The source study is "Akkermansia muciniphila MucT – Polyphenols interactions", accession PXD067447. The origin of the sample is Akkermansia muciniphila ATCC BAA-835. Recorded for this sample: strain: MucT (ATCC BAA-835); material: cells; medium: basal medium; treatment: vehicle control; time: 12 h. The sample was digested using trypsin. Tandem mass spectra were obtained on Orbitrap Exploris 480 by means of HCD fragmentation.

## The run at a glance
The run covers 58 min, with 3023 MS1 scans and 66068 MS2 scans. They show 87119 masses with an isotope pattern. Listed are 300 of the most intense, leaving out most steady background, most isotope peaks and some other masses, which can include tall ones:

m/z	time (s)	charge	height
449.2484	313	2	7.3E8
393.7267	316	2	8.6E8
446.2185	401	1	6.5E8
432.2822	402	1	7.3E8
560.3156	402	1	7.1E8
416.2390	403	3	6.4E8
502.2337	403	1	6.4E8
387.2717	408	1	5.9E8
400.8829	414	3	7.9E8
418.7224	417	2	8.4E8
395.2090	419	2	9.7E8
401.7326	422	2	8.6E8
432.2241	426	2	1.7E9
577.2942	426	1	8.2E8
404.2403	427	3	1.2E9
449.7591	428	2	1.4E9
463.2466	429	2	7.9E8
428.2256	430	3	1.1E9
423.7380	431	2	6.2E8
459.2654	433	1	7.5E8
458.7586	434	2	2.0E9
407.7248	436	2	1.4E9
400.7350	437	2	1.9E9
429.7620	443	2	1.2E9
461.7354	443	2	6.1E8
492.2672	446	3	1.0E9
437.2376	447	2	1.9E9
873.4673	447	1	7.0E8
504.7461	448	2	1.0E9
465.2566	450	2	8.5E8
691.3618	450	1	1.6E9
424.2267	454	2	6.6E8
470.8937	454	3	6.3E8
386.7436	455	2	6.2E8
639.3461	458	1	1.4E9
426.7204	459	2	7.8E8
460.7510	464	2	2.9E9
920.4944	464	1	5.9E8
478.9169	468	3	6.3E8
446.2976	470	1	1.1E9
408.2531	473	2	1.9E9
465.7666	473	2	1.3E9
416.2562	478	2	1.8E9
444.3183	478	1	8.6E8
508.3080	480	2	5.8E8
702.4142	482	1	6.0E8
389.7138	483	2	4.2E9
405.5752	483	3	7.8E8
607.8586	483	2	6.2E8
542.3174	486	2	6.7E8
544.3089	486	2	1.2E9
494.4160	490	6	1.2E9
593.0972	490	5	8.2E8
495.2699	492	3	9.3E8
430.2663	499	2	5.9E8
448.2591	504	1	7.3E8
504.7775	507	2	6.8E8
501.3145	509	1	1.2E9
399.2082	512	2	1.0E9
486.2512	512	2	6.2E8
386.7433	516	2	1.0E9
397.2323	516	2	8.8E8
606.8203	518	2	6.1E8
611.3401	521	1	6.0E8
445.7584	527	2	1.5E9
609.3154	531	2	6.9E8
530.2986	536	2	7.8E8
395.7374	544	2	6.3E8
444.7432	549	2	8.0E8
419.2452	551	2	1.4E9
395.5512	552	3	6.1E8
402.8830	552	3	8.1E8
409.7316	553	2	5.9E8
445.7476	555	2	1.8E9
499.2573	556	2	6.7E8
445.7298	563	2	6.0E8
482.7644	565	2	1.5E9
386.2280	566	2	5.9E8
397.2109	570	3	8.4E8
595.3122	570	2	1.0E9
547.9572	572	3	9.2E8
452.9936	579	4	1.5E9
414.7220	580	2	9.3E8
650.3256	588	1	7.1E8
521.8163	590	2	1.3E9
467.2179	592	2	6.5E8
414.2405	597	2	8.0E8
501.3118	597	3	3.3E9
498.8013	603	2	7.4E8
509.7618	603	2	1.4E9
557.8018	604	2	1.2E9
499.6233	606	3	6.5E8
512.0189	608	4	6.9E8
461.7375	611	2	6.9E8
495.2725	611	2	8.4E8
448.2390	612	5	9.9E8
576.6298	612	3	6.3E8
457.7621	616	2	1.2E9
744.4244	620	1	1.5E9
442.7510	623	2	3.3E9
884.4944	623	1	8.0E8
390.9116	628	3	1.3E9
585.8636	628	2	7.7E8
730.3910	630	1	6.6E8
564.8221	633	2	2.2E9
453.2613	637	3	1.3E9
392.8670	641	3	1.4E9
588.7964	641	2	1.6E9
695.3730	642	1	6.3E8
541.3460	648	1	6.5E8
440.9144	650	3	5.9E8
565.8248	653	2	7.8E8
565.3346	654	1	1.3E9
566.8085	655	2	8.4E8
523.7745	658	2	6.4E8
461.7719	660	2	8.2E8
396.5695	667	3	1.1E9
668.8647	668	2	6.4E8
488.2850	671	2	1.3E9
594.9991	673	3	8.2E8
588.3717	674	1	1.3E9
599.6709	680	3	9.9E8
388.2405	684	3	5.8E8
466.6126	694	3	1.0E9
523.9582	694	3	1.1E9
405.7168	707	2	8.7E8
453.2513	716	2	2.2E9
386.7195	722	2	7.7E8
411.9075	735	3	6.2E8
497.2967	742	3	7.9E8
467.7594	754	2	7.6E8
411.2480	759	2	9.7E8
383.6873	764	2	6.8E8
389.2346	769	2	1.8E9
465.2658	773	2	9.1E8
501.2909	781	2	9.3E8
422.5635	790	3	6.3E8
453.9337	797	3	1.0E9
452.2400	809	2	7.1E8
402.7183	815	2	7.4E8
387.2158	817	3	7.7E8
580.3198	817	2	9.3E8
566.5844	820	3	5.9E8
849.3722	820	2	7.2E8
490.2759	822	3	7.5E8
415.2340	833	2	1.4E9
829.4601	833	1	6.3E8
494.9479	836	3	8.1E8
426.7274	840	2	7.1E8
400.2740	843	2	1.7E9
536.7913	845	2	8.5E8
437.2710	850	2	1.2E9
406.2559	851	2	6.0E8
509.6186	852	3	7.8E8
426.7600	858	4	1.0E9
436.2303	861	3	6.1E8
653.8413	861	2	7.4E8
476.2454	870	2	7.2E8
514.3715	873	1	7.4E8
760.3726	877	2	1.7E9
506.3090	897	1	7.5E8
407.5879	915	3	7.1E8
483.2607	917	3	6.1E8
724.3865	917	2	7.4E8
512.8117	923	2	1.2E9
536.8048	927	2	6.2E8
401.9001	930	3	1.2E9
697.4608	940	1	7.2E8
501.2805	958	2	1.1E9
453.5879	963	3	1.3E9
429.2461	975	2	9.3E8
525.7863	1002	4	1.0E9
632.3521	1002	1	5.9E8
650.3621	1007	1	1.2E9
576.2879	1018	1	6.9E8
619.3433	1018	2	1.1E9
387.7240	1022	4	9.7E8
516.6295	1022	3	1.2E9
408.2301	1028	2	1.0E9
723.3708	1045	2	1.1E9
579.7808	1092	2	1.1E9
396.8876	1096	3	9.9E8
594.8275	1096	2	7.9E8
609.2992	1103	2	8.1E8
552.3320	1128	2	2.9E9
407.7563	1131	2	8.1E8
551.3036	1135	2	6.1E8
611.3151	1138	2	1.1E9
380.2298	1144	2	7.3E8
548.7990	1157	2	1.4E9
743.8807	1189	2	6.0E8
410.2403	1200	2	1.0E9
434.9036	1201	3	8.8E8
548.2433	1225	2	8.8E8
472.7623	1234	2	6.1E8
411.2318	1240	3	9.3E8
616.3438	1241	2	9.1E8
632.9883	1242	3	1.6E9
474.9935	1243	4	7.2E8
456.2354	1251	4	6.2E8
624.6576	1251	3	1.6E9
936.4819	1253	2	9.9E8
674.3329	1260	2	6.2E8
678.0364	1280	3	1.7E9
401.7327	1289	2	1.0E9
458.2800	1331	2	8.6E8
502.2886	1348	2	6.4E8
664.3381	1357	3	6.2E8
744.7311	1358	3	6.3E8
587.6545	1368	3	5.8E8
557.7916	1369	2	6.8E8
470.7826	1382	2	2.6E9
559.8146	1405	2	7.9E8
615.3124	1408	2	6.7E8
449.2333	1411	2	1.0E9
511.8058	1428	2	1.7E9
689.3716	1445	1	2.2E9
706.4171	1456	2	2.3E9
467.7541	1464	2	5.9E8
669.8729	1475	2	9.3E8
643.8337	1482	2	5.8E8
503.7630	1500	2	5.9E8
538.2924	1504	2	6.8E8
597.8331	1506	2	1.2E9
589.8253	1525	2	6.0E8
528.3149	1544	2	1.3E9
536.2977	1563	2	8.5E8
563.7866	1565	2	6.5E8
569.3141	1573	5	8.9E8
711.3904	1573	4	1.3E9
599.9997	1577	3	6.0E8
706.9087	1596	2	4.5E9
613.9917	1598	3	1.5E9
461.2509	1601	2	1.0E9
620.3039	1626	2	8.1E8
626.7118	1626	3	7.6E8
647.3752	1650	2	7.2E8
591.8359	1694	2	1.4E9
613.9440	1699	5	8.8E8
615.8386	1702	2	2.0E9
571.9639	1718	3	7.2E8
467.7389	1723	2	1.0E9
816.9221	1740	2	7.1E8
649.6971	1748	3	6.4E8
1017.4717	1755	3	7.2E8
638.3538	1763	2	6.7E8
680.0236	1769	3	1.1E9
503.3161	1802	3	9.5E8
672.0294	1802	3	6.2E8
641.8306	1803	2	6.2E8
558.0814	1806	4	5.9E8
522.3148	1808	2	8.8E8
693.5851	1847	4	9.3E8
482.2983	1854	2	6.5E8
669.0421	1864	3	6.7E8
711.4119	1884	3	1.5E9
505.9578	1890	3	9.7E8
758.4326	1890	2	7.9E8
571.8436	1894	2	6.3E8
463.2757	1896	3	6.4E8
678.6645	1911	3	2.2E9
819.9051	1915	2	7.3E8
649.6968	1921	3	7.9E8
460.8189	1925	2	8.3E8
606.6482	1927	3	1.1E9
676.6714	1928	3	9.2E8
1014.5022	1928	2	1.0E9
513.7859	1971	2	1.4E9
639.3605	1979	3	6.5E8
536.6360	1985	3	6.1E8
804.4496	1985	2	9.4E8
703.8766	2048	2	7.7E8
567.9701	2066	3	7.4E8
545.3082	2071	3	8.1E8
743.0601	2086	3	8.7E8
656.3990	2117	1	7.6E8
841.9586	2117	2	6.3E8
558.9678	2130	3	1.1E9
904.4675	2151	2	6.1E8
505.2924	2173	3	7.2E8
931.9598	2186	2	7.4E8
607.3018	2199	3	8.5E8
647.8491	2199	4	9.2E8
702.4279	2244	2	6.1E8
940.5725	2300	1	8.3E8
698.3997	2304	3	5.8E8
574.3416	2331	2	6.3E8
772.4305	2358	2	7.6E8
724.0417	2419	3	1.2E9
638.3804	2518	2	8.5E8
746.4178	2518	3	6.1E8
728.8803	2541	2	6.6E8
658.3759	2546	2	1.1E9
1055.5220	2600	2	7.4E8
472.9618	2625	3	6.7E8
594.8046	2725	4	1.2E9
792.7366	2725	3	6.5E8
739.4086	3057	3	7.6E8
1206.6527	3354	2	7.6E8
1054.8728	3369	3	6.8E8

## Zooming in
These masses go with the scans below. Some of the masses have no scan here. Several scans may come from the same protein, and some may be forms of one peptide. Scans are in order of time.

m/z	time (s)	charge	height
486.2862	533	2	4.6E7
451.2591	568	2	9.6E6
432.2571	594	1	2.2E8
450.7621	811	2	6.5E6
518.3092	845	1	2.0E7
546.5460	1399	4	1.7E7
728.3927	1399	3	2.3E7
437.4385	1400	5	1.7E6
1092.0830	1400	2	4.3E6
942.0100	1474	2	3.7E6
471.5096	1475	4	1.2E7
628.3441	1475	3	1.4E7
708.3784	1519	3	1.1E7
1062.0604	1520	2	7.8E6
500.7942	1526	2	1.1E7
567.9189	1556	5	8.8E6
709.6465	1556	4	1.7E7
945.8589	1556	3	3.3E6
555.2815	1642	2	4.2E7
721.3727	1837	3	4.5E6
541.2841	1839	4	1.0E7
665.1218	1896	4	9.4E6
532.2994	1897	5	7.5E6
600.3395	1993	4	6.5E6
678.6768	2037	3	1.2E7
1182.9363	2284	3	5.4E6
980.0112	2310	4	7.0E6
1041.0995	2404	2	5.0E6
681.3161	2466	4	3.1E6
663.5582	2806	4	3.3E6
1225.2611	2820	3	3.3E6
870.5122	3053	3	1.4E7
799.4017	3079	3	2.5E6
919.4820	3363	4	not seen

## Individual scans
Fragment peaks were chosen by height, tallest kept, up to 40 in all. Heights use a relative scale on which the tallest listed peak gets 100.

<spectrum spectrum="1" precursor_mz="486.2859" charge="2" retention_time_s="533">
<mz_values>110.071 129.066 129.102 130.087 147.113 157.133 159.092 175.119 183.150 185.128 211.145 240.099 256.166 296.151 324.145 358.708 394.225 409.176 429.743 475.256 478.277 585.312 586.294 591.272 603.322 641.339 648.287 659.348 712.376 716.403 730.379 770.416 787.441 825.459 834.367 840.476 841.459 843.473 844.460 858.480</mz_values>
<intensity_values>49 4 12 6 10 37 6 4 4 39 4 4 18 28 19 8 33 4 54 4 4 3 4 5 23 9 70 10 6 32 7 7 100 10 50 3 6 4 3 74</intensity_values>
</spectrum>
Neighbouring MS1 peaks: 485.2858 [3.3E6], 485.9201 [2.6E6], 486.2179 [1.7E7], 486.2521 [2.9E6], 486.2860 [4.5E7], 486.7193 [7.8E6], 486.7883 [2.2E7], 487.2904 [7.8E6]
First choice: IAALQRGDK [confident]
Source protein: Sec translocon accessory complex subunit YajC (Amuc_0275, B2UMR1)
Ions assigned:
* 129.102 = y1-H2O
* 130.087 = y1-NH3
* 147.113 = y1
* 157.133 = a2
* 185.128 = b2
* 256.166 = b3
* 358.708 = y6²⁺
* 394.225 = y7²⁺
* 429.743 = y8²⁺
* 585.312 = y5-H2O
* 586.294 = y5-NH3
* 603.322 = y5
* 716.403 = y6
* 770.416 = y7-NH3
* 787.441 = y7
* 825.459 = b8
* 840.476 = y8-H2O
* 841.459 = y8-NH3
* 858.480 = y8

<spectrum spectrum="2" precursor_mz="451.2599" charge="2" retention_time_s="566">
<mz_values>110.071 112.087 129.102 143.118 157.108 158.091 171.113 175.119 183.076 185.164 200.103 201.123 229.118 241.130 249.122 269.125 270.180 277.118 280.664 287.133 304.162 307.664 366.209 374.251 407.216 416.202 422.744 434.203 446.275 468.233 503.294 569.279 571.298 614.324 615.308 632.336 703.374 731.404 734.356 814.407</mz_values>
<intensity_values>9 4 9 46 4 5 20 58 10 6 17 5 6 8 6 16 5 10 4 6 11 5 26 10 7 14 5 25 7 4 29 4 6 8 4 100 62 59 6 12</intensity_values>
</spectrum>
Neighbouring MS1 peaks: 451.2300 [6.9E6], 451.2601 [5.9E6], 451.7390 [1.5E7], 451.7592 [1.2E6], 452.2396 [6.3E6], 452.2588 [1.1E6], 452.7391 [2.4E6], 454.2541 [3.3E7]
First choice: GLVEEAKR [confident]
Source protein: Delta-aminolevulinic acid dehydratase (Amuc_1730, B2UMJ2)
Ions assigned:
* 112.087 = immonium R-NH3
* 143.118 = a2
* 157.108 = y1-H2O
* 158.091 = y1-NH3
* 171.113 = b2
* 175.119 = y1
* 201.123 = VE-CO internal
* 229.118 = VE internal
* 270.180 = b3
* 307.664 = y5-H2O²⁺
* 366.209 = y6²⁺
* 374.251 = y3
* 422.744 = y7²⁺
* 503.294 = y4
* 614.324 = y5-H2O
* 615.308 = y5-NH3
* 632.336 = y5
* 731.404 = y6

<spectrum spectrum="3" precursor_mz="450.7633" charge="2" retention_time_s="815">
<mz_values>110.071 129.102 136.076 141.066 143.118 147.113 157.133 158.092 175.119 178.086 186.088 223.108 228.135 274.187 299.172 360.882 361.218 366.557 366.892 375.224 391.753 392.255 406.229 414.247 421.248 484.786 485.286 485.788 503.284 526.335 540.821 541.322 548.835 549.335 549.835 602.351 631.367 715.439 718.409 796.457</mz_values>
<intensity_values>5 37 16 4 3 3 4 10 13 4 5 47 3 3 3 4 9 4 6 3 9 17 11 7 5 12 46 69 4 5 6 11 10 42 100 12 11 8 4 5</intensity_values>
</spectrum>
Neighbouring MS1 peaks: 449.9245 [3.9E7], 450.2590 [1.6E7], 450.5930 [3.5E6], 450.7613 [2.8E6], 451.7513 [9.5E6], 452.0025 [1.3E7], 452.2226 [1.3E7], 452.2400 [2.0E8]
First choice: NAIVQVEK [fairly confident]
Source protein: Sec translocon accessory complex subunit YajC (Amuc_0275, B2UMR1)
Ions assigned:
* 129.102 = y1-H2O
* 147.113 = y1
* 158.092 = a2
* 186.088 = b2
* 299.172 = b3
* 375.224 = y3
* 503.284 = y4
* 602.351 = y5
* 715.439 = y6

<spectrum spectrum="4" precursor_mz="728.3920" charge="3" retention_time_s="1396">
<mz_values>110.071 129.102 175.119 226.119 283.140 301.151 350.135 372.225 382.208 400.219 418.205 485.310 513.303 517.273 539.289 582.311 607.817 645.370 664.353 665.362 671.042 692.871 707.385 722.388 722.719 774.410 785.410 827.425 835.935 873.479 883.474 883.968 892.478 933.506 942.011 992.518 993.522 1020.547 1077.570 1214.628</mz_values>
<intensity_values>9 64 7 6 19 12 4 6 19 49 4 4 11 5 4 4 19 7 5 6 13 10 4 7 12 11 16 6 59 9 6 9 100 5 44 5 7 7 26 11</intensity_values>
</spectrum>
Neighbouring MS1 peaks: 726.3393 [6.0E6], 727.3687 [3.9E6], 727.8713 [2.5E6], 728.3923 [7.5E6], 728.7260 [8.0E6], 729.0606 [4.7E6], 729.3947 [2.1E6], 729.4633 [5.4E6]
First choice: GDKVITNAGLHGFVEKVNER [confident]
Source protein: Sec translocon accessory complex subunit YajC (Amuc_0275, B2UMR1)
Ions assigned:
* 110.071 = immonium H
* 175.119 = y1
* 283.140 = b3-H2O
* 301.151 = b3
* 372.225 = a4
* 382.208 = b4-H2O
* 400.219 = b4
* 418.205 = y3
* 485.310 = a5
* 513.303 = b5
* 517.273 = y4
* 539.289 = y9²⁺
* 582.311 = b12²⁺
* 607.817 = y10²⁺
* 645.370 = y5
* 664.353 = y11²⁺
* 671.042 = y18³⁺
* 692.871 = y12²⁺
* 722.388 = precursor-H2O³⁺
* 722.719 = precursor-NH3³⁺
* 774.410 = y6
* 785.410 = y14²⁺
* 827.425 = y15-NH3²⁺
* 835.935 = y15²⁺
* 873.479 = y7
* 883.968 = y16-NH3²⁺
* 892.478 = y16²⁺
* 933.506 = y17-NH3²⁺
* 942.011 = y17²⁺
* 1020.547 = y8
* 1077.570 = y9
* 1214.628 = y10

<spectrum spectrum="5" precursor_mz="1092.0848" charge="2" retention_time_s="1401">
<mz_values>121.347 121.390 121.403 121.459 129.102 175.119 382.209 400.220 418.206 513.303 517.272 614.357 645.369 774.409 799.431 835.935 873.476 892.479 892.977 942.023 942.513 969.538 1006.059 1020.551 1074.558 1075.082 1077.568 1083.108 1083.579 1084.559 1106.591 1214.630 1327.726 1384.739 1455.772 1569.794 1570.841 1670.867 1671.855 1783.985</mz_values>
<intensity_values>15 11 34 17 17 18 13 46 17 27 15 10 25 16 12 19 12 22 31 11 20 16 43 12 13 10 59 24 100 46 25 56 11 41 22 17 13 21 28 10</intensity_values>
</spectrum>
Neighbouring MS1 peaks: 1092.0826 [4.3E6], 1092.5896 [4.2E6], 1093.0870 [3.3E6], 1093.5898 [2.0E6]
Same neutral mass as scan 4, at another charge and at about the same time. Recurring here: scan 4's y6, y7, y8, y9, y10, y15²⁺, y16²⁺ and y17²⁺.
First choice: GDKVITNAGLHGFVEKVNER [confident]
Source protein: Sec translocon accessory complex subunit YajC (Amuc_0275, B2UMR1)
Ions assigned:
* 175.119 = y1
* 382.209 = b4-H2O
* 400.220 = b4
* 418.206 = y3
* 513.303 = b5
* 517.272 = y4
* 614.357 = b6
* 645.369 = y5
* 774.409 = y6
* 799.431 = b8
* 835.935 = y15²⁺
* 873.476 = y7
* 892.479 = y16²⁺
* 892.977 = y16²⁺ 13C
* 942.023 = y17²⁺
* 969.538 = b10
* 1006.059 = y18²⁺
* 1020.551 = y8
* 1077.568 = y9
* 1083.579 = precursor-NH3²⁺
* 1106.591 = b11
* 1214.630 = y10
* 1327.726 = y11
* 1384.739 = y12
* 1455.772 = y13
* 1670.867 = y15

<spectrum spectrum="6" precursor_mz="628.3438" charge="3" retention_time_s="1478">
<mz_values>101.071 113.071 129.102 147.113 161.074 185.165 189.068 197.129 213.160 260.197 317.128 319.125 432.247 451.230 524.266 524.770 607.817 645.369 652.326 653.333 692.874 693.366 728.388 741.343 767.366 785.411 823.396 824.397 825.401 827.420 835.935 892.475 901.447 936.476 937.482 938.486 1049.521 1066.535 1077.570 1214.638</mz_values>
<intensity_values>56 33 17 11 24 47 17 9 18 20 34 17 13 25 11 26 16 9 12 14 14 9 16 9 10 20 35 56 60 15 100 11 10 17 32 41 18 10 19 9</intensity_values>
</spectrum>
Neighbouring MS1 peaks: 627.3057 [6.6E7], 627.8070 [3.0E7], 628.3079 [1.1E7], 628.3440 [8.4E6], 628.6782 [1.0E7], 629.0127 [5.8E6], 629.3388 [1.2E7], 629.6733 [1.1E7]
Compared with scan 4, the neutral mass is about 300.14 Da lighter. The peaks in common include scan 4's y5, y9, y10, y10²⁺, y12²⁺, y14²⁺, y15²⁺ and y16²⁺. Moved by the same mass: that scan's b5 to 213.160 (b2 here).
First choice: VITNAGLHGFVEKVNER [confident]
Source protein: Sec translocon accessory complex subunit YajC (Amuc_0275, B2UMR1)
Ions assigned:
* 185.165 = a2
* 213.160 = b2
* 607.817 = y10²⁺
* 645.369 = y5
* 692.874 = y12²⁺
* 728.388 = y13²⁺
* 785.411 = y14²⁺
* 827.420 = y15-NH3²⁺
* 835.935 = y15²⁺
* 892.475 = y16²⁺
* 1077.570 = y9
* 1214.638 = y10
Apparently also in the isolation window: GMQLGNGYGDLK (2+, m/z 626.80): y1 147.113, b2 189.068, y2 260.197, b3 317.128, y4 432.247, y6 652.326, y8 823.396, y9 936.476

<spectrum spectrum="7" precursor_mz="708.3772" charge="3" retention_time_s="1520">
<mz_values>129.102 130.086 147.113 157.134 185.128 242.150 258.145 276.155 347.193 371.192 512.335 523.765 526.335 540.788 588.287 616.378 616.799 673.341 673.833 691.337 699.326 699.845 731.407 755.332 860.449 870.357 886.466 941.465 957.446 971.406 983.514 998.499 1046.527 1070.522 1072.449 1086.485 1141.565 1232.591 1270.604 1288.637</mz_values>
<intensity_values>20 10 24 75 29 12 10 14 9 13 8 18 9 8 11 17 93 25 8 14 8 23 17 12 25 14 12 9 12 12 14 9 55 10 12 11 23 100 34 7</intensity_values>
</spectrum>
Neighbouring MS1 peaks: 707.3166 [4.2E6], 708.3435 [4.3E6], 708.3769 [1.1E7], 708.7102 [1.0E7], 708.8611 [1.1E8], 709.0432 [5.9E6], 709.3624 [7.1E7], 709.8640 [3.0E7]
First choice: KLGDRLIVGVTTDSYDQSR [fairly confident]
Source protein: Cytidyltransferase-related domain protein (Amuc_1747, B2UMK9)
Ions assigned:
* 526.335 = b10²⁺
* 755.332 = y6
* 870.357 = y7
* 941.465 = y17²⁺
* 971.406 = y8
* 1072.449 = y9
Apparently also in the isolation window: AIGEWEDRLAEK (2+, m/z 708.86): y1 147.113, b2 185.128, b3 242.150, y2 276.155, y3 347.193, b4 371.192, y5 616.378, y6 731.407, y7 860.449, b8 957.446, y8 1046.527, b9 1070.522, b10 1141.565, y10 1232.591, b11 1270.604

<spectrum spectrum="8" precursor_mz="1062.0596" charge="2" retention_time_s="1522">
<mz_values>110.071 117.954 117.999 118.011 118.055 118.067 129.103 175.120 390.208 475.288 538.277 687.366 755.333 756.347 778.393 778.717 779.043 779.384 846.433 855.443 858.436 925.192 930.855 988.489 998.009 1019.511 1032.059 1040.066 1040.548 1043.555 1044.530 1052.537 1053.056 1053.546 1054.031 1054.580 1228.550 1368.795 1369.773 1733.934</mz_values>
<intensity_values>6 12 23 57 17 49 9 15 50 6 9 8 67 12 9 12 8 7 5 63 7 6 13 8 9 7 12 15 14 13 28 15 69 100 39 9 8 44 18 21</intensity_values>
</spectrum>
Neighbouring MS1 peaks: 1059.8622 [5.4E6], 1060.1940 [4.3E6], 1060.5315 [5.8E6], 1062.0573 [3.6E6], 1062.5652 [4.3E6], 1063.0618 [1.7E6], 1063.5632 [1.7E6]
First choice: KLGDRLIVGVTTDSYDQSR [fairly confident]
Source protein: Cytidyltransferase-related domain protein (Amuc_1747, B2UMK9)
Ions assigned:
* 175.120 = y1
* 390.208 = y3
* 755.333 = y6
* 846.433 = y15-H2O²⁺
* 855.443 = y15²⁺
* 858.436 = b16-H2O²⁺
* 998.009 = y18²⁺
* 1053.056 = precursor-H2O²⁺
* 1053.546 = precursor-NH3²⁺
* 1228.550 = y11
* 1368.795 = b13
* 1733.934 = b16

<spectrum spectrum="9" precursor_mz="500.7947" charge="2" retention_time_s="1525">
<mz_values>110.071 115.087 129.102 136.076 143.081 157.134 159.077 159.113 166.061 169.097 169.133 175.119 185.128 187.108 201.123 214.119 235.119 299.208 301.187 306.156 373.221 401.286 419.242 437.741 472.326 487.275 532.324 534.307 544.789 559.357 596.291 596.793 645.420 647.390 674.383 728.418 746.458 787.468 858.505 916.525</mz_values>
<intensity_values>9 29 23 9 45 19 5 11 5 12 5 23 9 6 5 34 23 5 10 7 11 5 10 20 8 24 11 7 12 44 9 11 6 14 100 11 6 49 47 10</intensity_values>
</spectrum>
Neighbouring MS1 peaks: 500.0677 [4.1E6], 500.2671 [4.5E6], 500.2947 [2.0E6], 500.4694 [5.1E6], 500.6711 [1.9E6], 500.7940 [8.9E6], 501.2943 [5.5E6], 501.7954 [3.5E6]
First choice: AAALDSALIR [confident]
Source protein: N-(5'-phosphoribosyl)anthranilate isomerase (trpF, B2ULG8)
Ions assigned:
* 115.087 = a2
* 143.081 = b2
* 157.134 = AL-CO internal
* 159.077 = SA internal
* 175.119 = y1
* 185.128 = AL internal
* 214.119 = b3
* 401.286 = y3
* 472.326 = y4
* 559.357 = y5
* 674.383 = y6
* 787.468 = y7
* 858.505 = y8

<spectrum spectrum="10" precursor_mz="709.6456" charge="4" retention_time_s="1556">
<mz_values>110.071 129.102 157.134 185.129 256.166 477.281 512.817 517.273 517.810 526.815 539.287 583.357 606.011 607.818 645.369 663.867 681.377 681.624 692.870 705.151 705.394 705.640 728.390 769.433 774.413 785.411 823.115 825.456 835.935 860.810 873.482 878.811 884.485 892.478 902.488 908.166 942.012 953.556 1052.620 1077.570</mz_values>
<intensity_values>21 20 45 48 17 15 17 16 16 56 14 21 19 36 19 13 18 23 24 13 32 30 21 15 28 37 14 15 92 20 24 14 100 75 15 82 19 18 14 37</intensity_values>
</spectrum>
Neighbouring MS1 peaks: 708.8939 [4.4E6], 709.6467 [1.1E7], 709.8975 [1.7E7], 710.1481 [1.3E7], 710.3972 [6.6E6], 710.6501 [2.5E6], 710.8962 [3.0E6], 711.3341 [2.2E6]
Compared with scan 5, the neutral mass is about 652.40 Da heavier. Shared peaks include that scan's y4, y5, y6, y7, y9, y15²⁺, y16²⁺ and y17²⁺. Moved by the same mass: that scan's b4 to 1052.620 (b10 here).
First choice: IAALQRGDKVITNAGLHGFVEKVNER [confident]
Source protein: Sec translocon accessory complex subunit YajC (Amuc_0275, B2UMR1)
Ions assigned:
* 110.071 = immonium H
* 157.134 = a2
* 185.129 = b2
* 256.166 = b3
* 477.281 = b9²⁺
* 517.273 = y4
* 517.810 = b10-H2O²⁺
* 526.815 = b10²⁺
* 539.287 = y9²⁺
* 583.357 = b11²⁺
* 606.011 = b18³⁺
* 607.818 = y10²⁺
* 645.369 = y5
* 681.377 = y25⁴⁺
* 681.624 = y25⁴⁺ 13C
* 692.870 = y12²⁺
* 705.394 = precursor-NH3⁴⁺
* 705.640 = precursor-NH3⁴⁺ 13C
* 728.390 = y13²⁺
* 774.413 = y6
* 785.411 = y14²⁺
* 823.115 = y22³⁺
* 825.456 = b8
* 835.935 = y15²⁺
* 860.810 = y23³⁺
* 873.482 = y7
* 884.485 = y24³⁺
* 892.478 = y16²⁺
* 908.166 = y25³⁺
* 942.012 = y17²⁺
* 953.556 = b9
* 1052.620 = b10
* 1077.570 = y9

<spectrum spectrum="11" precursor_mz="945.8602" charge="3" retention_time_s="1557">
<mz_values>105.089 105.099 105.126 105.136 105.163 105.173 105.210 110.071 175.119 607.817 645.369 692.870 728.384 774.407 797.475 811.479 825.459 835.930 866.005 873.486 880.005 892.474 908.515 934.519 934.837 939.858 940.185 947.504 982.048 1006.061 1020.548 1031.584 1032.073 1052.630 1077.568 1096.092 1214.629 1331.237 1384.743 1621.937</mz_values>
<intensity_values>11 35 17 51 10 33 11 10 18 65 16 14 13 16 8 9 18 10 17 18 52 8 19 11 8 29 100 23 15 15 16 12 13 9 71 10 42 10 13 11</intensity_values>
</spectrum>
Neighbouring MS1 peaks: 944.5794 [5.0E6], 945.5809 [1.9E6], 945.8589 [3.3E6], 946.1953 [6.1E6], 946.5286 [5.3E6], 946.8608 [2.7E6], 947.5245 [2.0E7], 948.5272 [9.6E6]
Same neutral mass as scan 10, in a different charge state and at about the same time. Recurring here: scan 10's y6, y7, y9, y10²⁺, y12²⁺, y13²⁺, y15²⁺ and y16²⁺.
First choice: IAALQRGDKVITNAGLHGFVEKVNER [fairly confident]
Source protein: Sec translocon accessory complex subunit YajC (Amuc_0275, B2UMR1)
Ions assigned:
* 110.071 = immonium H
* 175.119 = y1
* 607.817 = y10²⁺
* 645.369 = y5
* 692.870 = y12²⁺
* 728.384 = y13²⁺
* 774.407 = y6
* 811.479 = b16²⁺
* 825.459 = b8
* 835.930 = y15²⁺
* 873.486 = y7
* 880.005 = b17²⁺
* 892.474 = y16²⁺
* 908.515 = b18²⁺
* 939.858 = precursor-H2O³⁺
* 940.185 = precursor-NH3³⁺
* 982.048 = b19²⁺
* 1006.061 = y18²⁺
* 1020.548 = y8
* 1031.584 = b20²⁺
* 1052.630 = b10
* 1077.568 = y9
* 1096.092 = b21²⁺
* 1214.629 = y10
* 1331.237 = b25²⁺
* 1384.743 = y12
* 1621.937 = b16

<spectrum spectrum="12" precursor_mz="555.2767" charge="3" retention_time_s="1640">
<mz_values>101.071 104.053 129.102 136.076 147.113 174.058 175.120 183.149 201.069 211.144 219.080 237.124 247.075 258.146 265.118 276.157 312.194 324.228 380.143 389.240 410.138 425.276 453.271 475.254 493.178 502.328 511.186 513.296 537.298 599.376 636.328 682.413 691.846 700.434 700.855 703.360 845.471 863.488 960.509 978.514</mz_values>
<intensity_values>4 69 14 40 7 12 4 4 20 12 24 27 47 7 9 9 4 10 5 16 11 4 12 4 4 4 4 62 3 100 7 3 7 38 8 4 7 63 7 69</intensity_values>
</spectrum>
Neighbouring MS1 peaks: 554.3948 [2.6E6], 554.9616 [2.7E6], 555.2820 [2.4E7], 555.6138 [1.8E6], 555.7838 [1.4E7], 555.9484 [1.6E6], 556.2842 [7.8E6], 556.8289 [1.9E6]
First choice: TYQMDPGNIREALR [fairly confident]
Source protein: Delta-aminolevulinic acid dehydratase (Amuc_1730, B2UMJ2)
Ions assigned:
* 101.071 = immonium Q
* 104.053 = immonium M
* 136.076 = immonium Y
* 175.120 = y1
* 237.124 = a2
* 265.118 = b2
* 513.296 = y9²⁺
* 636.328 = y11²⁺
* 691.846 = y12-NH3²⁺
Apparently also in the isolation window: MDYTPLIEK (2+, m/z 555.28): y1 147.113, b2 247.075, y2 276.157, y3 389.240, b3 410.138, b4 511.186, y5 599.376, y7 863.488, y8 978.514

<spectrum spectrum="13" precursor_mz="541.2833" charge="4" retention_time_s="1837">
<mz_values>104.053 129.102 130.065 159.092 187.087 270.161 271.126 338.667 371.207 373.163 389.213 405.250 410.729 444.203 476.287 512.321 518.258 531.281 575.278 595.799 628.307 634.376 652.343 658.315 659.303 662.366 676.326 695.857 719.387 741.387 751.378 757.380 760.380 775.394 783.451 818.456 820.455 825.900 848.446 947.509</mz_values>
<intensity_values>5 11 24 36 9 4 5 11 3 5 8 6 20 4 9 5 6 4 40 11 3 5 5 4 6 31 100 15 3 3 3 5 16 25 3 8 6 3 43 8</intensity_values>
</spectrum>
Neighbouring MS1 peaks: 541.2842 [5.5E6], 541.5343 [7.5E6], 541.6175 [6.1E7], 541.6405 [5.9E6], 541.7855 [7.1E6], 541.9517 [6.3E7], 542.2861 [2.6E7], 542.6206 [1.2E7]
First choice: GKLNVMESLEERMENVRK [fairly confident]
Source protein: Cytidyltransferase-related domain protein (Amuc_1747, B2UMK9)
Ions assigned:
* 104.053 = immonium M
* 129.102 = y1-H2O
* 512.321 = b5
* 531.281 = y8²⁺
* 595.799 = y9²⁺
* 652.343 = y10²⁺
* 695.857 = y11²⁺
* 751.378 = y12-H2O²⁺
* 760.380 = y12²⁺
* 825.900 = y13²⁺
Apparently also in the isolation window: KYIAWWVTGENQK (3+, m/z 541.62): y3 389.213, b3 405.250, b4 476.287, y4 518.258, y5 575.278, b5 662.366, y6 676.326, y7 775.394, b6 848.446, b7 947.509

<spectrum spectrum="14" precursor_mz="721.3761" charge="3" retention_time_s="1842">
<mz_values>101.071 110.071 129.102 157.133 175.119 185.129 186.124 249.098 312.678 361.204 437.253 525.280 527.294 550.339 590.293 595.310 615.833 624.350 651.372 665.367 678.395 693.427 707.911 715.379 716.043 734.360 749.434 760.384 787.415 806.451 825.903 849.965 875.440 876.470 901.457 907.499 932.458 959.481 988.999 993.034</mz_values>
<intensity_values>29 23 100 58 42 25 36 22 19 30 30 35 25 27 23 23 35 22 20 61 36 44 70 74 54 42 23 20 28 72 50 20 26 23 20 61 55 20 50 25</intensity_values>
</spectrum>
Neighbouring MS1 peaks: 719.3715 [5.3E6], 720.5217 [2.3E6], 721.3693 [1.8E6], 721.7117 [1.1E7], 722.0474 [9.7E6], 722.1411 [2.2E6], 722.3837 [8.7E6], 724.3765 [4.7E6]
First choice: GKLNVMESLEERMENVRK [fairly confident]
Source protein: Cytidyltransferase-related domain protein (Amuc_1747, B2UMK9)
Ions assigned:
* 129.102 = y1-H2O
* 186.124 = b2
* 715.379 = precursor-H2O³⁺
* 760.384 = y12²⁺
* 825.903 = y13²⁺
* 875.440 = y14²⁺
* 932.458 = y15²⁺
* 988.999 = y16²⁺

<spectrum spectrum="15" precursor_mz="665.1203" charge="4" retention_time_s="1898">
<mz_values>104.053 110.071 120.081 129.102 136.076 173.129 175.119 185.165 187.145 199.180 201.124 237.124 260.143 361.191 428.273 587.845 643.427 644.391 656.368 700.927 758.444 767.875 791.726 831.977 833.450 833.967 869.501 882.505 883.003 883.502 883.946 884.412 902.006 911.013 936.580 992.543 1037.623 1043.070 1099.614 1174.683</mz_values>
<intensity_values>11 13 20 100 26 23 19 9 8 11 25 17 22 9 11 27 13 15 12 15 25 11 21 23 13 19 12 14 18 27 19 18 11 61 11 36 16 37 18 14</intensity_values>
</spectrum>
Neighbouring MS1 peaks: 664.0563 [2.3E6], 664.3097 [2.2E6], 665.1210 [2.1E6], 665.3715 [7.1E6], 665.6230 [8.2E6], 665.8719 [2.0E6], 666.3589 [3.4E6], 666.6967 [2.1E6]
First choice: MKTVITYGTFDLLHTGHVNLLKR [confident]
Source protein: Cytidyltransferase-related domain protein (Amuc_1747, B2UMK9)
Ions assigned:
* 104.053 = immonium M
* 110.071 = immonium H
* 120.081 = immonium F
* 136.076 = immonium Y
* 173.129 = TV-CO internal
* 175.119 = y1
* 201.124 = TV internal
* 260.143 = b2
* 361.191 = b3
* 587.845 = y10²⁺
* 643.427 = y5
* 644.391 = y11²⁺
* 700.927 = y12²⁺
* 758.444 = y13²⁺
* 831.977 = y14²⁺
* 882.505 = y15²⁺
* 883.003 = y15²⁺ 13C
* 883.502 = y15²⁺ 13C2
* 902.006 = y16-H2O²⁺
* 911.013 = y16²⁺
* 936.580 = y8
* 992.543 = y17²⁺
* 1037.623 = y9
* 1043.070 = y18²⁺
* 1099.614 = y19²⁺
* 1174.683 = y10

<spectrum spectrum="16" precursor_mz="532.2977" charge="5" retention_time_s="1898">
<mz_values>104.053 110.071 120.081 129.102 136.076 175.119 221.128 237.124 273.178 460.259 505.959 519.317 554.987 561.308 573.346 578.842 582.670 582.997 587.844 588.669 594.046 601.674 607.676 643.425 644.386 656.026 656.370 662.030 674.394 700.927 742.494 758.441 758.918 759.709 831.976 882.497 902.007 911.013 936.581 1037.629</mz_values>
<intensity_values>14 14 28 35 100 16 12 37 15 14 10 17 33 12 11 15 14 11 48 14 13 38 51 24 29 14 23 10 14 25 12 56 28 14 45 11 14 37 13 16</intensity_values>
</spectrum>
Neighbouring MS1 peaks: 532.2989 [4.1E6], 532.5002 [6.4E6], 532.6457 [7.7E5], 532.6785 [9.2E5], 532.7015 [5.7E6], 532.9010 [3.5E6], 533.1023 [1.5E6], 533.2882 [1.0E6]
The same neutral mass as scan 15, in a different charge state and at about the same time. Shared peaks include scan 15's y9, y10²⁺, y11²⁺, y12²⁺, y13²⁺, y14²⁺, y15²⁺ and y16²⁺.
First choice: MKTVITYGTFDLLHTGHVNLLKR [confident]
Source protein: Cytidyltransferase-related domain protein (Amuc_1747, B2UMK9)
Ions assigned:
* 104.053 = immonium M
* 110.071 = immonium H
* 120.081 = immonium F
* 136.076 = immonium Y
* 175.119 = y1
* 460.259 = b4
* 505.959 = y13³⁺
* 519.317 = y9²⁺
* 554.987 = y14³⁺
* 573.346 = b5
* 578.842 = y10-H2O²⁺
* 587.844 = y10²⁺
* 588.669 = y15³⁺
* 607.676 = y16³⁺
* 643.425 = y5
* 644.386 = y11²⁺
* 662.030 = y17³⁺
* 674.394 = b6
* 700.927 = y12²⁺
* 742.494 = y6
* 758.441 = y13²⁺
* 831.976 = y14²⁺
* 882.497 = y15²⁺
* 902.007 = y16-H2O²⁺
* 911.013 = y16²⁺
* 936.581 = y8
* 1037.629 = y9

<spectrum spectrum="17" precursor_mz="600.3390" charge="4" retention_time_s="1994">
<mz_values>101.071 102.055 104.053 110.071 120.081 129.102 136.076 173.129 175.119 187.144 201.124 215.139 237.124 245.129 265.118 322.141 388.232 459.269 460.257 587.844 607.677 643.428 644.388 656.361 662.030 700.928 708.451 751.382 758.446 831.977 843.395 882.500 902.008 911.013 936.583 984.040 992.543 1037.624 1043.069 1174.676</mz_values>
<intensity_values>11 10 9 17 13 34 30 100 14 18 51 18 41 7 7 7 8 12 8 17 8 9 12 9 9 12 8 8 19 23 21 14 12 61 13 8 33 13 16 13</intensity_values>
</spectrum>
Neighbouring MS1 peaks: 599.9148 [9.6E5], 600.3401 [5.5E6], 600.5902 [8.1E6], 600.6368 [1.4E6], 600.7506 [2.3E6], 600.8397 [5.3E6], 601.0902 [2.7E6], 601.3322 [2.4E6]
Against scan 15, this peptide measures about 259.13 Da lighter. Recurring here: scan 15's y11²⁺, y12²⁺, y13²⁺, y14²⁺, y15²⁺, y16²⁺, y17²⁺ and y18²⁺.
First choice: TVITYGTFDLLHTGHVNLLKR [confident]
Source protein: Cytidyltransferase-related domain protein (Amuc_1747, B2UMK9)
Ions assigned:
* 110.071 = immonium H
* 120.081 = immonium F
* 136.076 = immonium Y
* 173.129 = a2
* 175.119 = y1
* 187.144 = IT-CO internal
* 201.124 = b2
* 215.139 = IT internal
* 237.124 = TY-CO internal
* 265.118 = TY internal
* 322.141 = TYG internal
* 587.844 = y10²⁺
* 607.677 = y16³⁺
* 643.428 = y5
* 644.388 = y11²⁺
* 662.030 = y17³⁺
* 700.928 = y12²⁺
* 751.382 = b14-H2O²⁺
* 758.446 = y13²⁺
* 831.977 = y14²⁺
* 882.500 = y15²⁺
* 902.008 = y16-H2O²⁺
* 911.013 = y16²⁺
* 936.583 = y8
* 984.040 = y17-NH3²⁺
* 992.543 = y17²⁺
* 1037.624 = y9
* 1043.069 = y18²⁺
* 1174.676 = y10

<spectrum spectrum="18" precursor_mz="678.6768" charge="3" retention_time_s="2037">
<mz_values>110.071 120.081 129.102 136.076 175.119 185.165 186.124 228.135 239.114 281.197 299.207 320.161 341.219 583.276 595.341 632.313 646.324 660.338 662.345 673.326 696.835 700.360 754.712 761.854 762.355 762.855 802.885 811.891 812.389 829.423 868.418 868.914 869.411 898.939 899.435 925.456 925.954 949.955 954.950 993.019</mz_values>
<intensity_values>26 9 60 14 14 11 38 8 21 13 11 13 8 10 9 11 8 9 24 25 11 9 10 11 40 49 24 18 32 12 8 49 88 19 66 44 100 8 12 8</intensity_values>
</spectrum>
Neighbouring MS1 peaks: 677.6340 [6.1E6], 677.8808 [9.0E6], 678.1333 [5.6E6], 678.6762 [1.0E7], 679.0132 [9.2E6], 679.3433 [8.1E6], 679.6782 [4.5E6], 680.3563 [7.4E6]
First choice: GKLNVMESLEERMENVR [fairly confident]
Source protein: Cytidyltransferase-related domain protein (Amuc_1747, B2UMK9)
Ions assigned:
* 175.119 = y1
* 186.124 = b2
* 281.197 = b3-H2O
* 299.207 = b3
* 761.854 = y12²⁺

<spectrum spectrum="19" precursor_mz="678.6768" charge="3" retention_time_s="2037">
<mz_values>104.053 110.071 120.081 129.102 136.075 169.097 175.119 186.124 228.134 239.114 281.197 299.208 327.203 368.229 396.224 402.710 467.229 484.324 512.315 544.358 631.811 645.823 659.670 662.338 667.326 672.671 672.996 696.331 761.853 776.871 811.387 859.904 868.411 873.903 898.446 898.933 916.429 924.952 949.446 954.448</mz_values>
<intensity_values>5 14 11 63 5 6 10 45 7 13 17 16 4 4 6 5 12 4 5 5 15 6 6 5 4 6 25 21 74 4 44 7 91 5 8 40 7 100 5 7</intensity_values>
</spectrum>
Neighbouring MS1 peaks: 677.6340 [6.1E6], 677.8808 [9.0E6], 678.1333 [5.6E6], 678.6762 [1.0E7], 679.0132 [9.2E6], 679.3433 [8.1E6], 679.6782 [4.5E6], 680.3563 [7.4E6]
The same precursor as scan 18 and at about the same time. The peaks in common include scan 18's b2, b3, y1 and y12²⁺.
First choice: GKLNVMESLEERMENVR [confident]
Source protein: Cytidyltransferase-related domain protein (Amuc_1747, B2UMK9)
Ions assigned:
* 104.053 = immonium M
* 169.097 = b2-NH3
* 175.119 = y1
* 186.124 = b2
* 228.134 = LN internal
* 281.197 = b3-H2O
* 299.208 = b3
* 327.203 = LNV internal
* 396.224 = b4-NH3
* 402.710 = y6²⁺
* 467.229 = y7²⁺
* 484.324 = a5
* 512.315 = b5
* 631.811 = y10²⁺
* 659.670 = y16³⁺
* 672.671 = precursor-H2O³⁺
* 672.996 = precursor-NH3³⁺
* 696.331 = y11²⁺
* 761.853 = y12²⁺
* 811.387 = y13²⁺
* 859.904 = y14-NH3²⁺
* 868.411 = y14²⁺
* 916.429 = y7-NH3
* 924.952 = y15²⁺

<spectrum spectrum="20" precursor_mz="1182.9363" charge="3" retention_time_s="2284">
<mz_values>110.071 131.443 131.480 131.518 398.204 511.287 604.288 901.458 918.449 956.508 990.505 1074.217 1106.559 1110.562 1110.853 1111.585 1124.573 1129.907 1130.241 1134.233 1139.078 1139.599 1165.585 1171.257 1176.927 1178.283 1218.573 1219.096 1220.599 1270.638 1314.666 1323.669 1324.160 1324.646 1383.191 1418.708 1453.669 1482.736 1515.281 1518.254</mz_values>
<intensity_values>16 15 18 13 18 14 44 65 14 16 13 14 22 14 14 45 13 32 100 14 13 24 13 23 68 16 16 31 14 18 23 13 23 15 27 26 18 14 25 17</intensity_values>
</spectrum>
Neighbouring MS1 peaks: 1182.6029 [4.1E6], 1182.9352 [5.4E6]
First choice: ETSLSPEHLIYPVFVHEGTGNQPIPSLPGC[Propionamide]TR [doubtful]
Source protein: Delta-aminolevulinic acid dehydratase (Amuc_1730, B2UMJ2), if the peptide is right
Ions assigned:
* 110.071 = immonium H
* 604.288 = y5
* 901.458 = y8
* 1111.585 = y10
* 1139.078 = y21²⁺
* 1176.927 = precursor-H2O³⁺
* 1218.573 = b22²⁺
* 1220.599 = y22²⁺
* 1270.638 = b11
* 1314.666 = b24-H2O²⁺
* 1323.669 = b24²⁺
* 1324.160 = b24²⁺ 13C
* 1515.281 = y27²⁺

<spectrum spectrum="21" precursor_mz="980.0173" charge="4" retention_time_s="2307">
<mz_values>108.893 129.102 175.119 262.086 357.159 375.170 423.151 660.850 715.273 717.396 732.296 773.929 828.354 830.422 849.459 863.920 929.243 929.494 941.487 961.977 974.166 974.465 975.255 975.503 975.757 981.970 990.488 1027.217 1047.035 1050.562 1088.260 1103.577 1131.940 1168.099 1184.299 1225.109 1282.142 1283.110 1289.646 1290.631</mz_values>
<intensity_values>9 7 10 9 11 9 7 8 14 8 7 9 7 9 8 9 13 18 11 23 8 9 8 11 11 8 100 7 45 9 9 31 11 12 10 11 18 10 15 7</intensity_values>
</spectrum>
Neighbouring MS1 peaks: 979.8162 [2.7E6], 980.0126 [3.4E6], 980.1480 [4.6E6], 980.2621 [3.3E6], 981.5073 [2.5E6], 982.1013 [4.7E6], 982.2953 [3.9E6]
First choice: GLIRETSLSPEHLIYPVFVHEGTGNQPIPSLPGCTR picked at isotope +2 [tentative]
Source protein: Delta-aminolevulinic acid dehydratase (Amuc_1730, B2UMJ2), if the peptide is right
Ions assigned:
* 175.119 = y1
* 660.850 = b12²⁺
* 717.396 = b13²⁺
* 773.929 = b14²⁺
* 830.422 = y8
* 975.255 = precursor-NH3⁴⁺
* 975.503 = precursor-NH3⁴⁺ 13C
* 975.757 = precursor-NH3⁴⁺ 13C2
* 1103.577 = y21²⁺
* 1289.646 = y24-NH3²⁺

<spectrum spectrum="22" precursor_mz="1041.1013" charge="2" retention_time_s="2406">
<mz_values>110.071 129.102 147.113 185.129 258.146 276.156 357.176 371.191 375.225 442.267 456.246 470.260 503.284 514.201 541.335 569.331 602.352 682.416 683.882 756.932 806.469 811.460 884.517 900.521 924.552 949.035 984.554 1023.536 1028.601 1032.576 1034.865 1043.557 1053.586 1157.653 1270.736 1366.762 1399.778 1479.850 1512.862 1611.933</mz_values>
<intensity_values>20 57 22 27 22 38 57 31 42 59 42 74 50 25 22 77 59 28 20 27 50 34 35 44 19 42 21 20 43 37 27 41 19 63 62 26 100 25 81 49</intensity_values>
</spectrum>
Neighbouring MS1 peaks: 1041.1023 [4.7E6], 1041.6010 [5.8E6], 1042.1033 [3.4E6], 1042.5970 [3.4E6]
Compared with scan 3, this peptide measures about 1180.68 Da heavier. The peaks in common include scan 3's y1, y3, y4 and y5. Shifted by that mass: scan 3's b2 to 1366.762 (b13 here), b3 to 1479.850 (b14 here).
First choice: IAEGVVIELEKNAIVQVEK [confident]
Source protein: Sec translocon accessory complex subunit YajC (Amuc_0275, B2UMR1)
Ions assigned:
* 129.102 = y1-H2O
* 147.113 = y1
* 185.129 = b2
* 258.146 = y2-H2O
* 276.156 = y2
* 357.176 = QVE internal
* 371.191 = b4
* 375.225 = y3
* 442.267 = a5
* 456.246 = VQVE internal
* 470.260 = b5
* 503.284 = y4
* 541.335 = a6
* 569.331 = b6
* 602.352 = y5
* 682.416 = b7
* 683.882 = b13²⁺
* 756.932 = y13²⁺
* 806.469 = y14²⁺
* 811.460 = b8
* 884.517 = y16²⁺
* 900.521 = y8
* 924.552 = b9
* 949.035 = y17²⁺
* 984.554 = y18²⁺
* 1028.601 = y9
* 1032.576 = precursor-NH3²⁺
* 1053.586 = b10
* 1157.653 = y10
* 1270.736 = y11
* 1366.762 = b13
* 1399.778 = y12
* 1479.850 = b14
* 1512.862 = y13
* 1611.933 = y14

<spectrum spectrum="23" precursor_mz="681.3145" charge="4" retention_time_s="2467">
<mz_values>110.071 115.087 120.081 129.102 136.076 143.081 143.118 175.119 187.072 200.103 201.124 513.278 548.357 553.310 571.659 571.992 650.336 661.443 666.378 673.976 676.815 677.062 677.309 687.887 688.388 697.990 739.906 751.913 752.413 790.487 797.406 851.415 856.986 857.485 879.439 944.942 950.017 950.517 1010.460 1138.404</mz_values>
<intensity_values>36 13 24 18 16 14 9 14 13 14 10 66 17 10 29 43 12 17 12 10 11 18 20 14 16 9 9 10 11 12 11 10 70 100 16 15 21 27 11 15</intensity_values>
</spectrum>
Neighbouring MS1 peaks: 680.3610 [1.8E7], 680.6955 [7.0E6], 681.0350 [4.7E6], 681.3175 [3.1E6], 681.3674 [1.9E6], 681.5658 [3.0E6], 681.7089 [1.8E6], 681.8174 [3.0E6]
First choice: QSDLSTAMGMGAHFC[Propionamide]GFIFHPGSPR [doubtful]
Source protein: N-(5'-phosphoribosyl)anthranilate isomerase (trpF, B2ULG8), if the peptide is right
Ions assigned:
* 110.071 = immonium H
* 120.081 = immonium F
* 175.119 = y1
* 200.103 = y4-NH3²⁺
* 513.278 = y5
* 650.336 = y6
* 673.976 = y18³⁺
* 676.815 = precursor-H2O⁴⁺
* 677.062 = precursor-NH3⁴⁺
* 677.309 = precursor-NH3⁴⁺ 13C
* 797.406 = y7
* 944.942 = y17²⁺
* 1010.460 = y18²⁺

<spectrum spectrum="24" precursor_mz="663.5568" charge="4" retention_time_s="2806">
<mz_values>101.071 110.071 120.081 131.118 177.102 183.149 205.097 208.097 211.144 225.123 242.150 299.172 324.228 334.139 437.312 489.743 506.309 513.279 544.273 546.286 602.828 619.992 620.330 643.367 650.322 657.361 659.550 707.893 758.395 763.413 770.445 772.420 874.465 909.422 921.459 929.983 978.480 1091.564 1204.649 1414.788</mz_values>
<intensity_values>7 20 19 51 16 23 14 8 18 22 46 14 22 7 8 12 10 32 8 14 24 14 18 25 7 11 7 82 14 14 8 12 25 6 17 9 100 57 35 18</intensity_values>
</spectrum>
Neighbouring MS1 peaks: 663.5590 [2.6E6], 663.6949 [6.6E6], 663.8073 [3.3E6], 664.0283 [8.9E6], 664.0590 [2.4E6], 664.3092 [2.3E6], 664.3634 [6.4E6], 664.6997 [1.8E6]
First choice: QSDLSTAMGMGAHFCGFIFHPGSPR [tentative]
Source protein: N-(5'-phosphoribosyl)anthranilate isomerase (trpF, B2ULG8), if the peptide is right
Ions assigned:
* 101.071 = a1
* 110.071 = immonium H
* 120.081 = immonium F
* 513.279 = y5
* 909.422 = y17²⁺
Apparently also in the isolation window: LQGFEPILLGYDHFLAR (3+, m/z 663.69): b2 242.150, b3 299.172, y4 506.309, y5 643.367, y6 758.395, y7 921.459, y8 978.480, y9 1091.564, y10 1204.649, y12 1414.788

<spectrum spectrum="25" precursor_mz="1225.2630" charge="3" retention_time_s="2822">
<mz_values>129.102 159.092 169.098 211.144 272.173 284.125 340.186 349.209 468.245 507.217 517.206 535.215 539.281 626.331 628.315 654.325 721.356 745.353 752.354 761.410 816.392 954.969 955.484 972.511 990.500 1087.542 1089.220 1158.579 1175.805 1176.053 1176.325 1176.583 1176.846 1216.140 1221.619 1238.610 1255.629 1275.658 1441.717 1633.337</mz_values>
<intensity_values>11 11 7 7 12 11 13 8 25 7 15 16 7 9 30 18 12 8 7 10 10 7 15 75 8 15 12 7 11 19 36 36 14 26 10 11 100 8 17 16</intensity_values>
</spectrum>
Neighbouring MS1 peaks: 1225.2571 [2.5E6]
First choice: unidentified

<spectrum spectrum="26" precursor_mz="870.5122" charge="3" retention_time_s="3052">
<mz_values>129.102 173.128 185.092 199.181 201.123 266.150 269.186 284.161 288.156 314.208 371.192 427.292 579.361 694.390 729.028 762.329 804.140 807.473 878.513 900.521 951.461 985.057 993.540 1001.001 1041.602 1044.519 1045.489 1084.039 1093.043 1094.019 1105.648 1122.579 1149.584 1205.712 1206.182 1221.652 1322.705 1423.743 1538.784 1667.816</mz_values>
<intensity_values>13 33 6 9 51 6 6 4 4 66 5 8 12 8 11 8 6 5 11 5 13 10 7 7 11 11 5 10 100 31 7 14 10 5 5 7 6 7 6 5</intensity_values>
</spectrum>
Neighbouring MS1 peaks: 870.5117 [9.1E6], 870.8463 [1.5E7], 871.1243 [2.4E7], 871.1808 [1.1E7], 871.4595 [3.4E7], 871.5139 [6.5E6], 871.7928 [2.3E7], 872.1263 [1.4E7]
First choice: TVSLKIAEGVVIELEKNAIVQVEK [tentative]
Source protein: Sec translocon accessory complex subunit YajC (Amuc_0275, B2UMR1), if the peptide is right
Ions assigned:
* 129.102 = y1-H2O
* 173.128 = a2
* 201.123 = b2
* 288.156 = b3
* 900.521 = y8
Apparently also in the isolation window: SIIIPSVSFEDTTVEDAIDYLRK (3+, m/z 871.13): b3 314.208, b4 427.292, y4 579.361, y5 694.390, y6 807.473, y7 878.513, y8 993.540, y9 1122.579, y10 1221.652, y12 1423.743, y14 1667.816

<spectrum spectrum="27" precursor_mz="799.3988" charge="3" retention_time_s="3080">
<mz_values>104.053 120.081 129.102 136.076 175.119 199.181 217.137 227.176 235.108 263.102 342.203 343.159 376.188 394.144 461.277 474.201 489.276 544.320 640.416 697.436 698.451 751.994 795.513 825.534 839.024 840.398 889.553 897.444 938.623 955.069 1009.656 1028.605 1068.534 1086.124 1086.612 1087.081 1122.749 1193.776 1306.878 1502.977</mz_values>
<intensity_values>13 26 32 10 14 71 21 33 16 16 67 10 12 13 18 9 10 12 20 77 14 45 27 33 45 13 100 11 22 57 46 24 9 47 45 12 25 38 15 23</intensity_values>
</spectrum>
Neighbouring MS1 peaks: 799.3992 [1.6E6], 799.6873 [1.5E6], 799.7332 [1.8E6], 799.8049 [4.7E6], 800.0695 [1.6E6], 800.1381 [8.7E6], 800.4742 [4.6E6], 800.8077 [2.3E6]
First choice: AGADMILTYYAPQAAEWLQQR [tentative]
Source protein: Delta-aminolevulinic acid dehydratase (Amuc_1730, B2UMJ2), if the peptide is right
Ions assigned:
* 104.053 = immonium M
* 136.076 = immonium Y
* 175.119 = y1
* 544.320 = y4
Apparently also in the isolation window: LLDFMTSSPVIAIALKGPGVIVR (3+, m/z 799.80): b2 227.176, b3 342.203, y6 640.416, y7 697.436, y8 825.534, y10 1009.656, y12 1193.776, y15 1502.977

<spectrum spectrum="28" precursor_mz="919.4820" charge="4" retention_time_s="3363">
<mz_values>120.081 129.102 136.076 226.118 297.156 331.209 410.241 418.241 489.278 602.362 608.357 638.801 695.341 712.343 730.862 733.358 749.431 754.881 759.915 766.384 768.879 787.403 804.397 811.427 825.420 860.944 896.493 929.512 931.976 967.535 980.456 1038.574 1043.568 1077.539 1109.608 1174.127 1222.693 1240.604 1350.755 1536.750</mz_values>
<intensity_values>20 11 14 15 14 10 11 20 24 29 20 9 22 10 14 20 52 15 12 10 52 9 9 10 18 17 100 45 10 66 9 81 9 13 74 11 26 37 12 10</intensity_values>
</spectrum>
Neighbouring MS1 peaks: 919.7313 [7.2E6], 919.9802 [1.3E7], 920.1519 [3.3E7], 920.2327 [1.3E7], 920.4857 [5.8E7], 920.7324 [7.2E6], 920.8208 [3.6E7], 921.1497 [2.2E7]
First choice: unknown
A peptide near this m/z would explain some peaks: FLPHIPQEDYPAGALAAAFFIASGVR (3+, m/z 920.15): y3 331.209, y4 418.241, y5 489.278, y6 602.362, b5 608.357, y7 749.431, y8 896.493, y9 967.535, y10 1038.574, b9 1077.539, y11 1109.608, y12 1222.693, b10 1240.604, y14 1350.755, b14 1536.750

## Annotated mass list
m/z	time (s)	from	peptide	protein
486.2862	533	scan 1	IAALQRGDK	Sec translocon accessory complex subunit YajC (B2UMR1)
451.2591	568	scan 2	GLVEEAKR	Delta-aminolevulinic acid dehydratase (B2UMJ2)
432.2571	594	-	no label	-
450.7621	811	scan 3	NAIVQVEK	Sec translocon accessory complex subunit YajC (B2UMR1)
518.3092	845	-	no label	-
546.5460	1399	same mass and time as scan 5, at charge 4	GDKVITNAGLHGFVEKVNER	Sec translocon accessory complex subunit YajC (B2UMR1)
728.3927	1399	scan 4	GDKVITNAGLHGFVEKVNER	Sec translocon accessory complex subunit YajC (B2UMR1)
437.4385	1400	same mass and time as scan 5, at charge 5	GDKVITNAGLHGFVEKVNER	Sec translocon accessory complex subunit YajC (B2UMR1)
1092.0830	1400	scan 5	GDKVITNAGLHGFVEKVNER	Sec translocon accessory complex subunit YajC (B2UMR1)
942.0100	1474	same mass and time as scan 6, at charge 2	VITNAGLHGFVEKVNER	Sec translocon accessory complex subunit YajC (B2UMR1)
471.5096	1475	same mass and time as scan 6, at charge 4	VITNAGLHGFVEKVNER	Sec translocon accessory complex subunit YajC (B2UMR1)
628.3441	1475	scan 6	VITNAGLHGFVEKVNER	Sec translocon accessory complex subunit YajC (B2UMR1)
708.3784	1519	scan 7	KLGDRLIVGVTTDSYDQSR	Cytidyltransferase-related domain protein (B2UMK9)
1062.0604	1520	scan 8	KLGDRLIVGVTTDSYDQSR	Cytidyltransferase-related domain protein (B2UMK9)
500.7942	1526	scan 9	AAALDSALIR	trpF
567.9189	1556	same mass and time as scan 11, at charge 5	IAALQRGDKVITNAGLHGFVEKVNER	Sec translocon accessory complex subunit YajC (B2UMR1)
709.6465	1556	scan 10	IAALQRGDKVITNAGLHGFVEKVNER	Sec translocon accessory complex subunit YajC (B2UMR1)
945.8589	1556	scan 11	IAALQRGDKVITNAGLHGFVEKVNER	Sec translocon accessory complex subunit YajC (B2UMR1)
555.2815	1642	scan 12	TYQMDPGNIREALR	Delta-aminolevulinic acid dehydratase (B2UMJ2)
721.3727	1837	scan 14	GKLNVMESLEERMENVRK	Cytidyltransferase-related domain protein (B2UMK9)
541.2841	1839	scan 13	GKLNVMESLEERMENVRK	Cytidyltransferase-related domain protein (B2UMK9)
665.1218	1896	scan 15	MKTVITYGTFDLLHTGHVNLLKR	Cytidyltransferase-related domain protein (B2UMK9)
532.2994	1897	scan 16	MKTVITYGTFDLLHTGHVNLLKR	Cytidyltransferase-related domain protein (B2UMK9)
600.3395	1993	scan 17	TVITYGTFDLLHTGHVNLLKR	Cytidyltransferase-related domain protein (B2UMK9)
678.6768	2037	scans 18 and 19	GKLNVMESLEERMENVR	Cytidyltransferase-related domain protein (B2UMK9)
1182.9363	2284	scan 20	ETSLSPEHLIYPVFVHEGTGNQPIPSLPGC[Propionamide]TR (only a guess)	Delta-aminolevulinic acid dehydratase (B2UMJ2), if the peptide is right
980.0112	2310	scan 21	GLIRETSLSPEHLIYPVFVHEGTGNQPIPSLPGCTR picked at isotope +2 (uncertain)	Delta-aminolevulinic acid dehydratase (B2UMJ2), if the peptide is right
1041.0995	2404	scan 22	IAEGVVIELEKNAIVQVEK	Sec translocon accessory complex subunit YajC (B2UMR1)
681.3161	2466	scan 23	QSDLSTAMGMGAHFC[Propionamide]GFIFHPGSPR (only a guess)	trpF, if the peptide is right
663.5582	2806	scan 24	QSDLSTAMGMGAHFCGFIFHPGSPR (uncertain)	trpF, if the peptide is right
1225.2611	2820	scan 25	no label	-
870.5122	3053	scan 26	TVSLKIAEGVVIELEKNAIVQVEK (uncertain)	Sec translocon accessory complex subunit YajC (B2UMR1), if the peptide is right
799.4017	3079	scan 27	AGADMILTYYAPQAAEWLQQR (uncertain)	Delta-aminolevulinic acid dehydratase (B2UMJ2), if the peptide is right
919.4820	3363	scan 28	no label	-

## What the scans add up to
- Scans 1, 3, 4, 5, 6, 10, 11 and 22: 6 peptides of Sec translocon accessory complex subunit YajC (Amuc_0275, B2UMR1). These scans cover residues 61-86 and 92-110 of its 110 residues. Scan 26 may belong here too.
- Scans 2 and 12: 2 peptides of Delta-aminolevulinic acid dehydratase (Amuc_1730, B2UMJ2). These scans cover residues 59-66 and 225-238 of its 331 residues. Scans 20, 21 and 27 may belong here too.
- Scans 7, 8, 13, 14, 15, 16, 17, 18 and 19: 5 peptides of Cytidyltransferase-related domain protein (Amuc_1747, B2UMK9). These scans cover residues 1-23 and 26-62 of its 451 residues.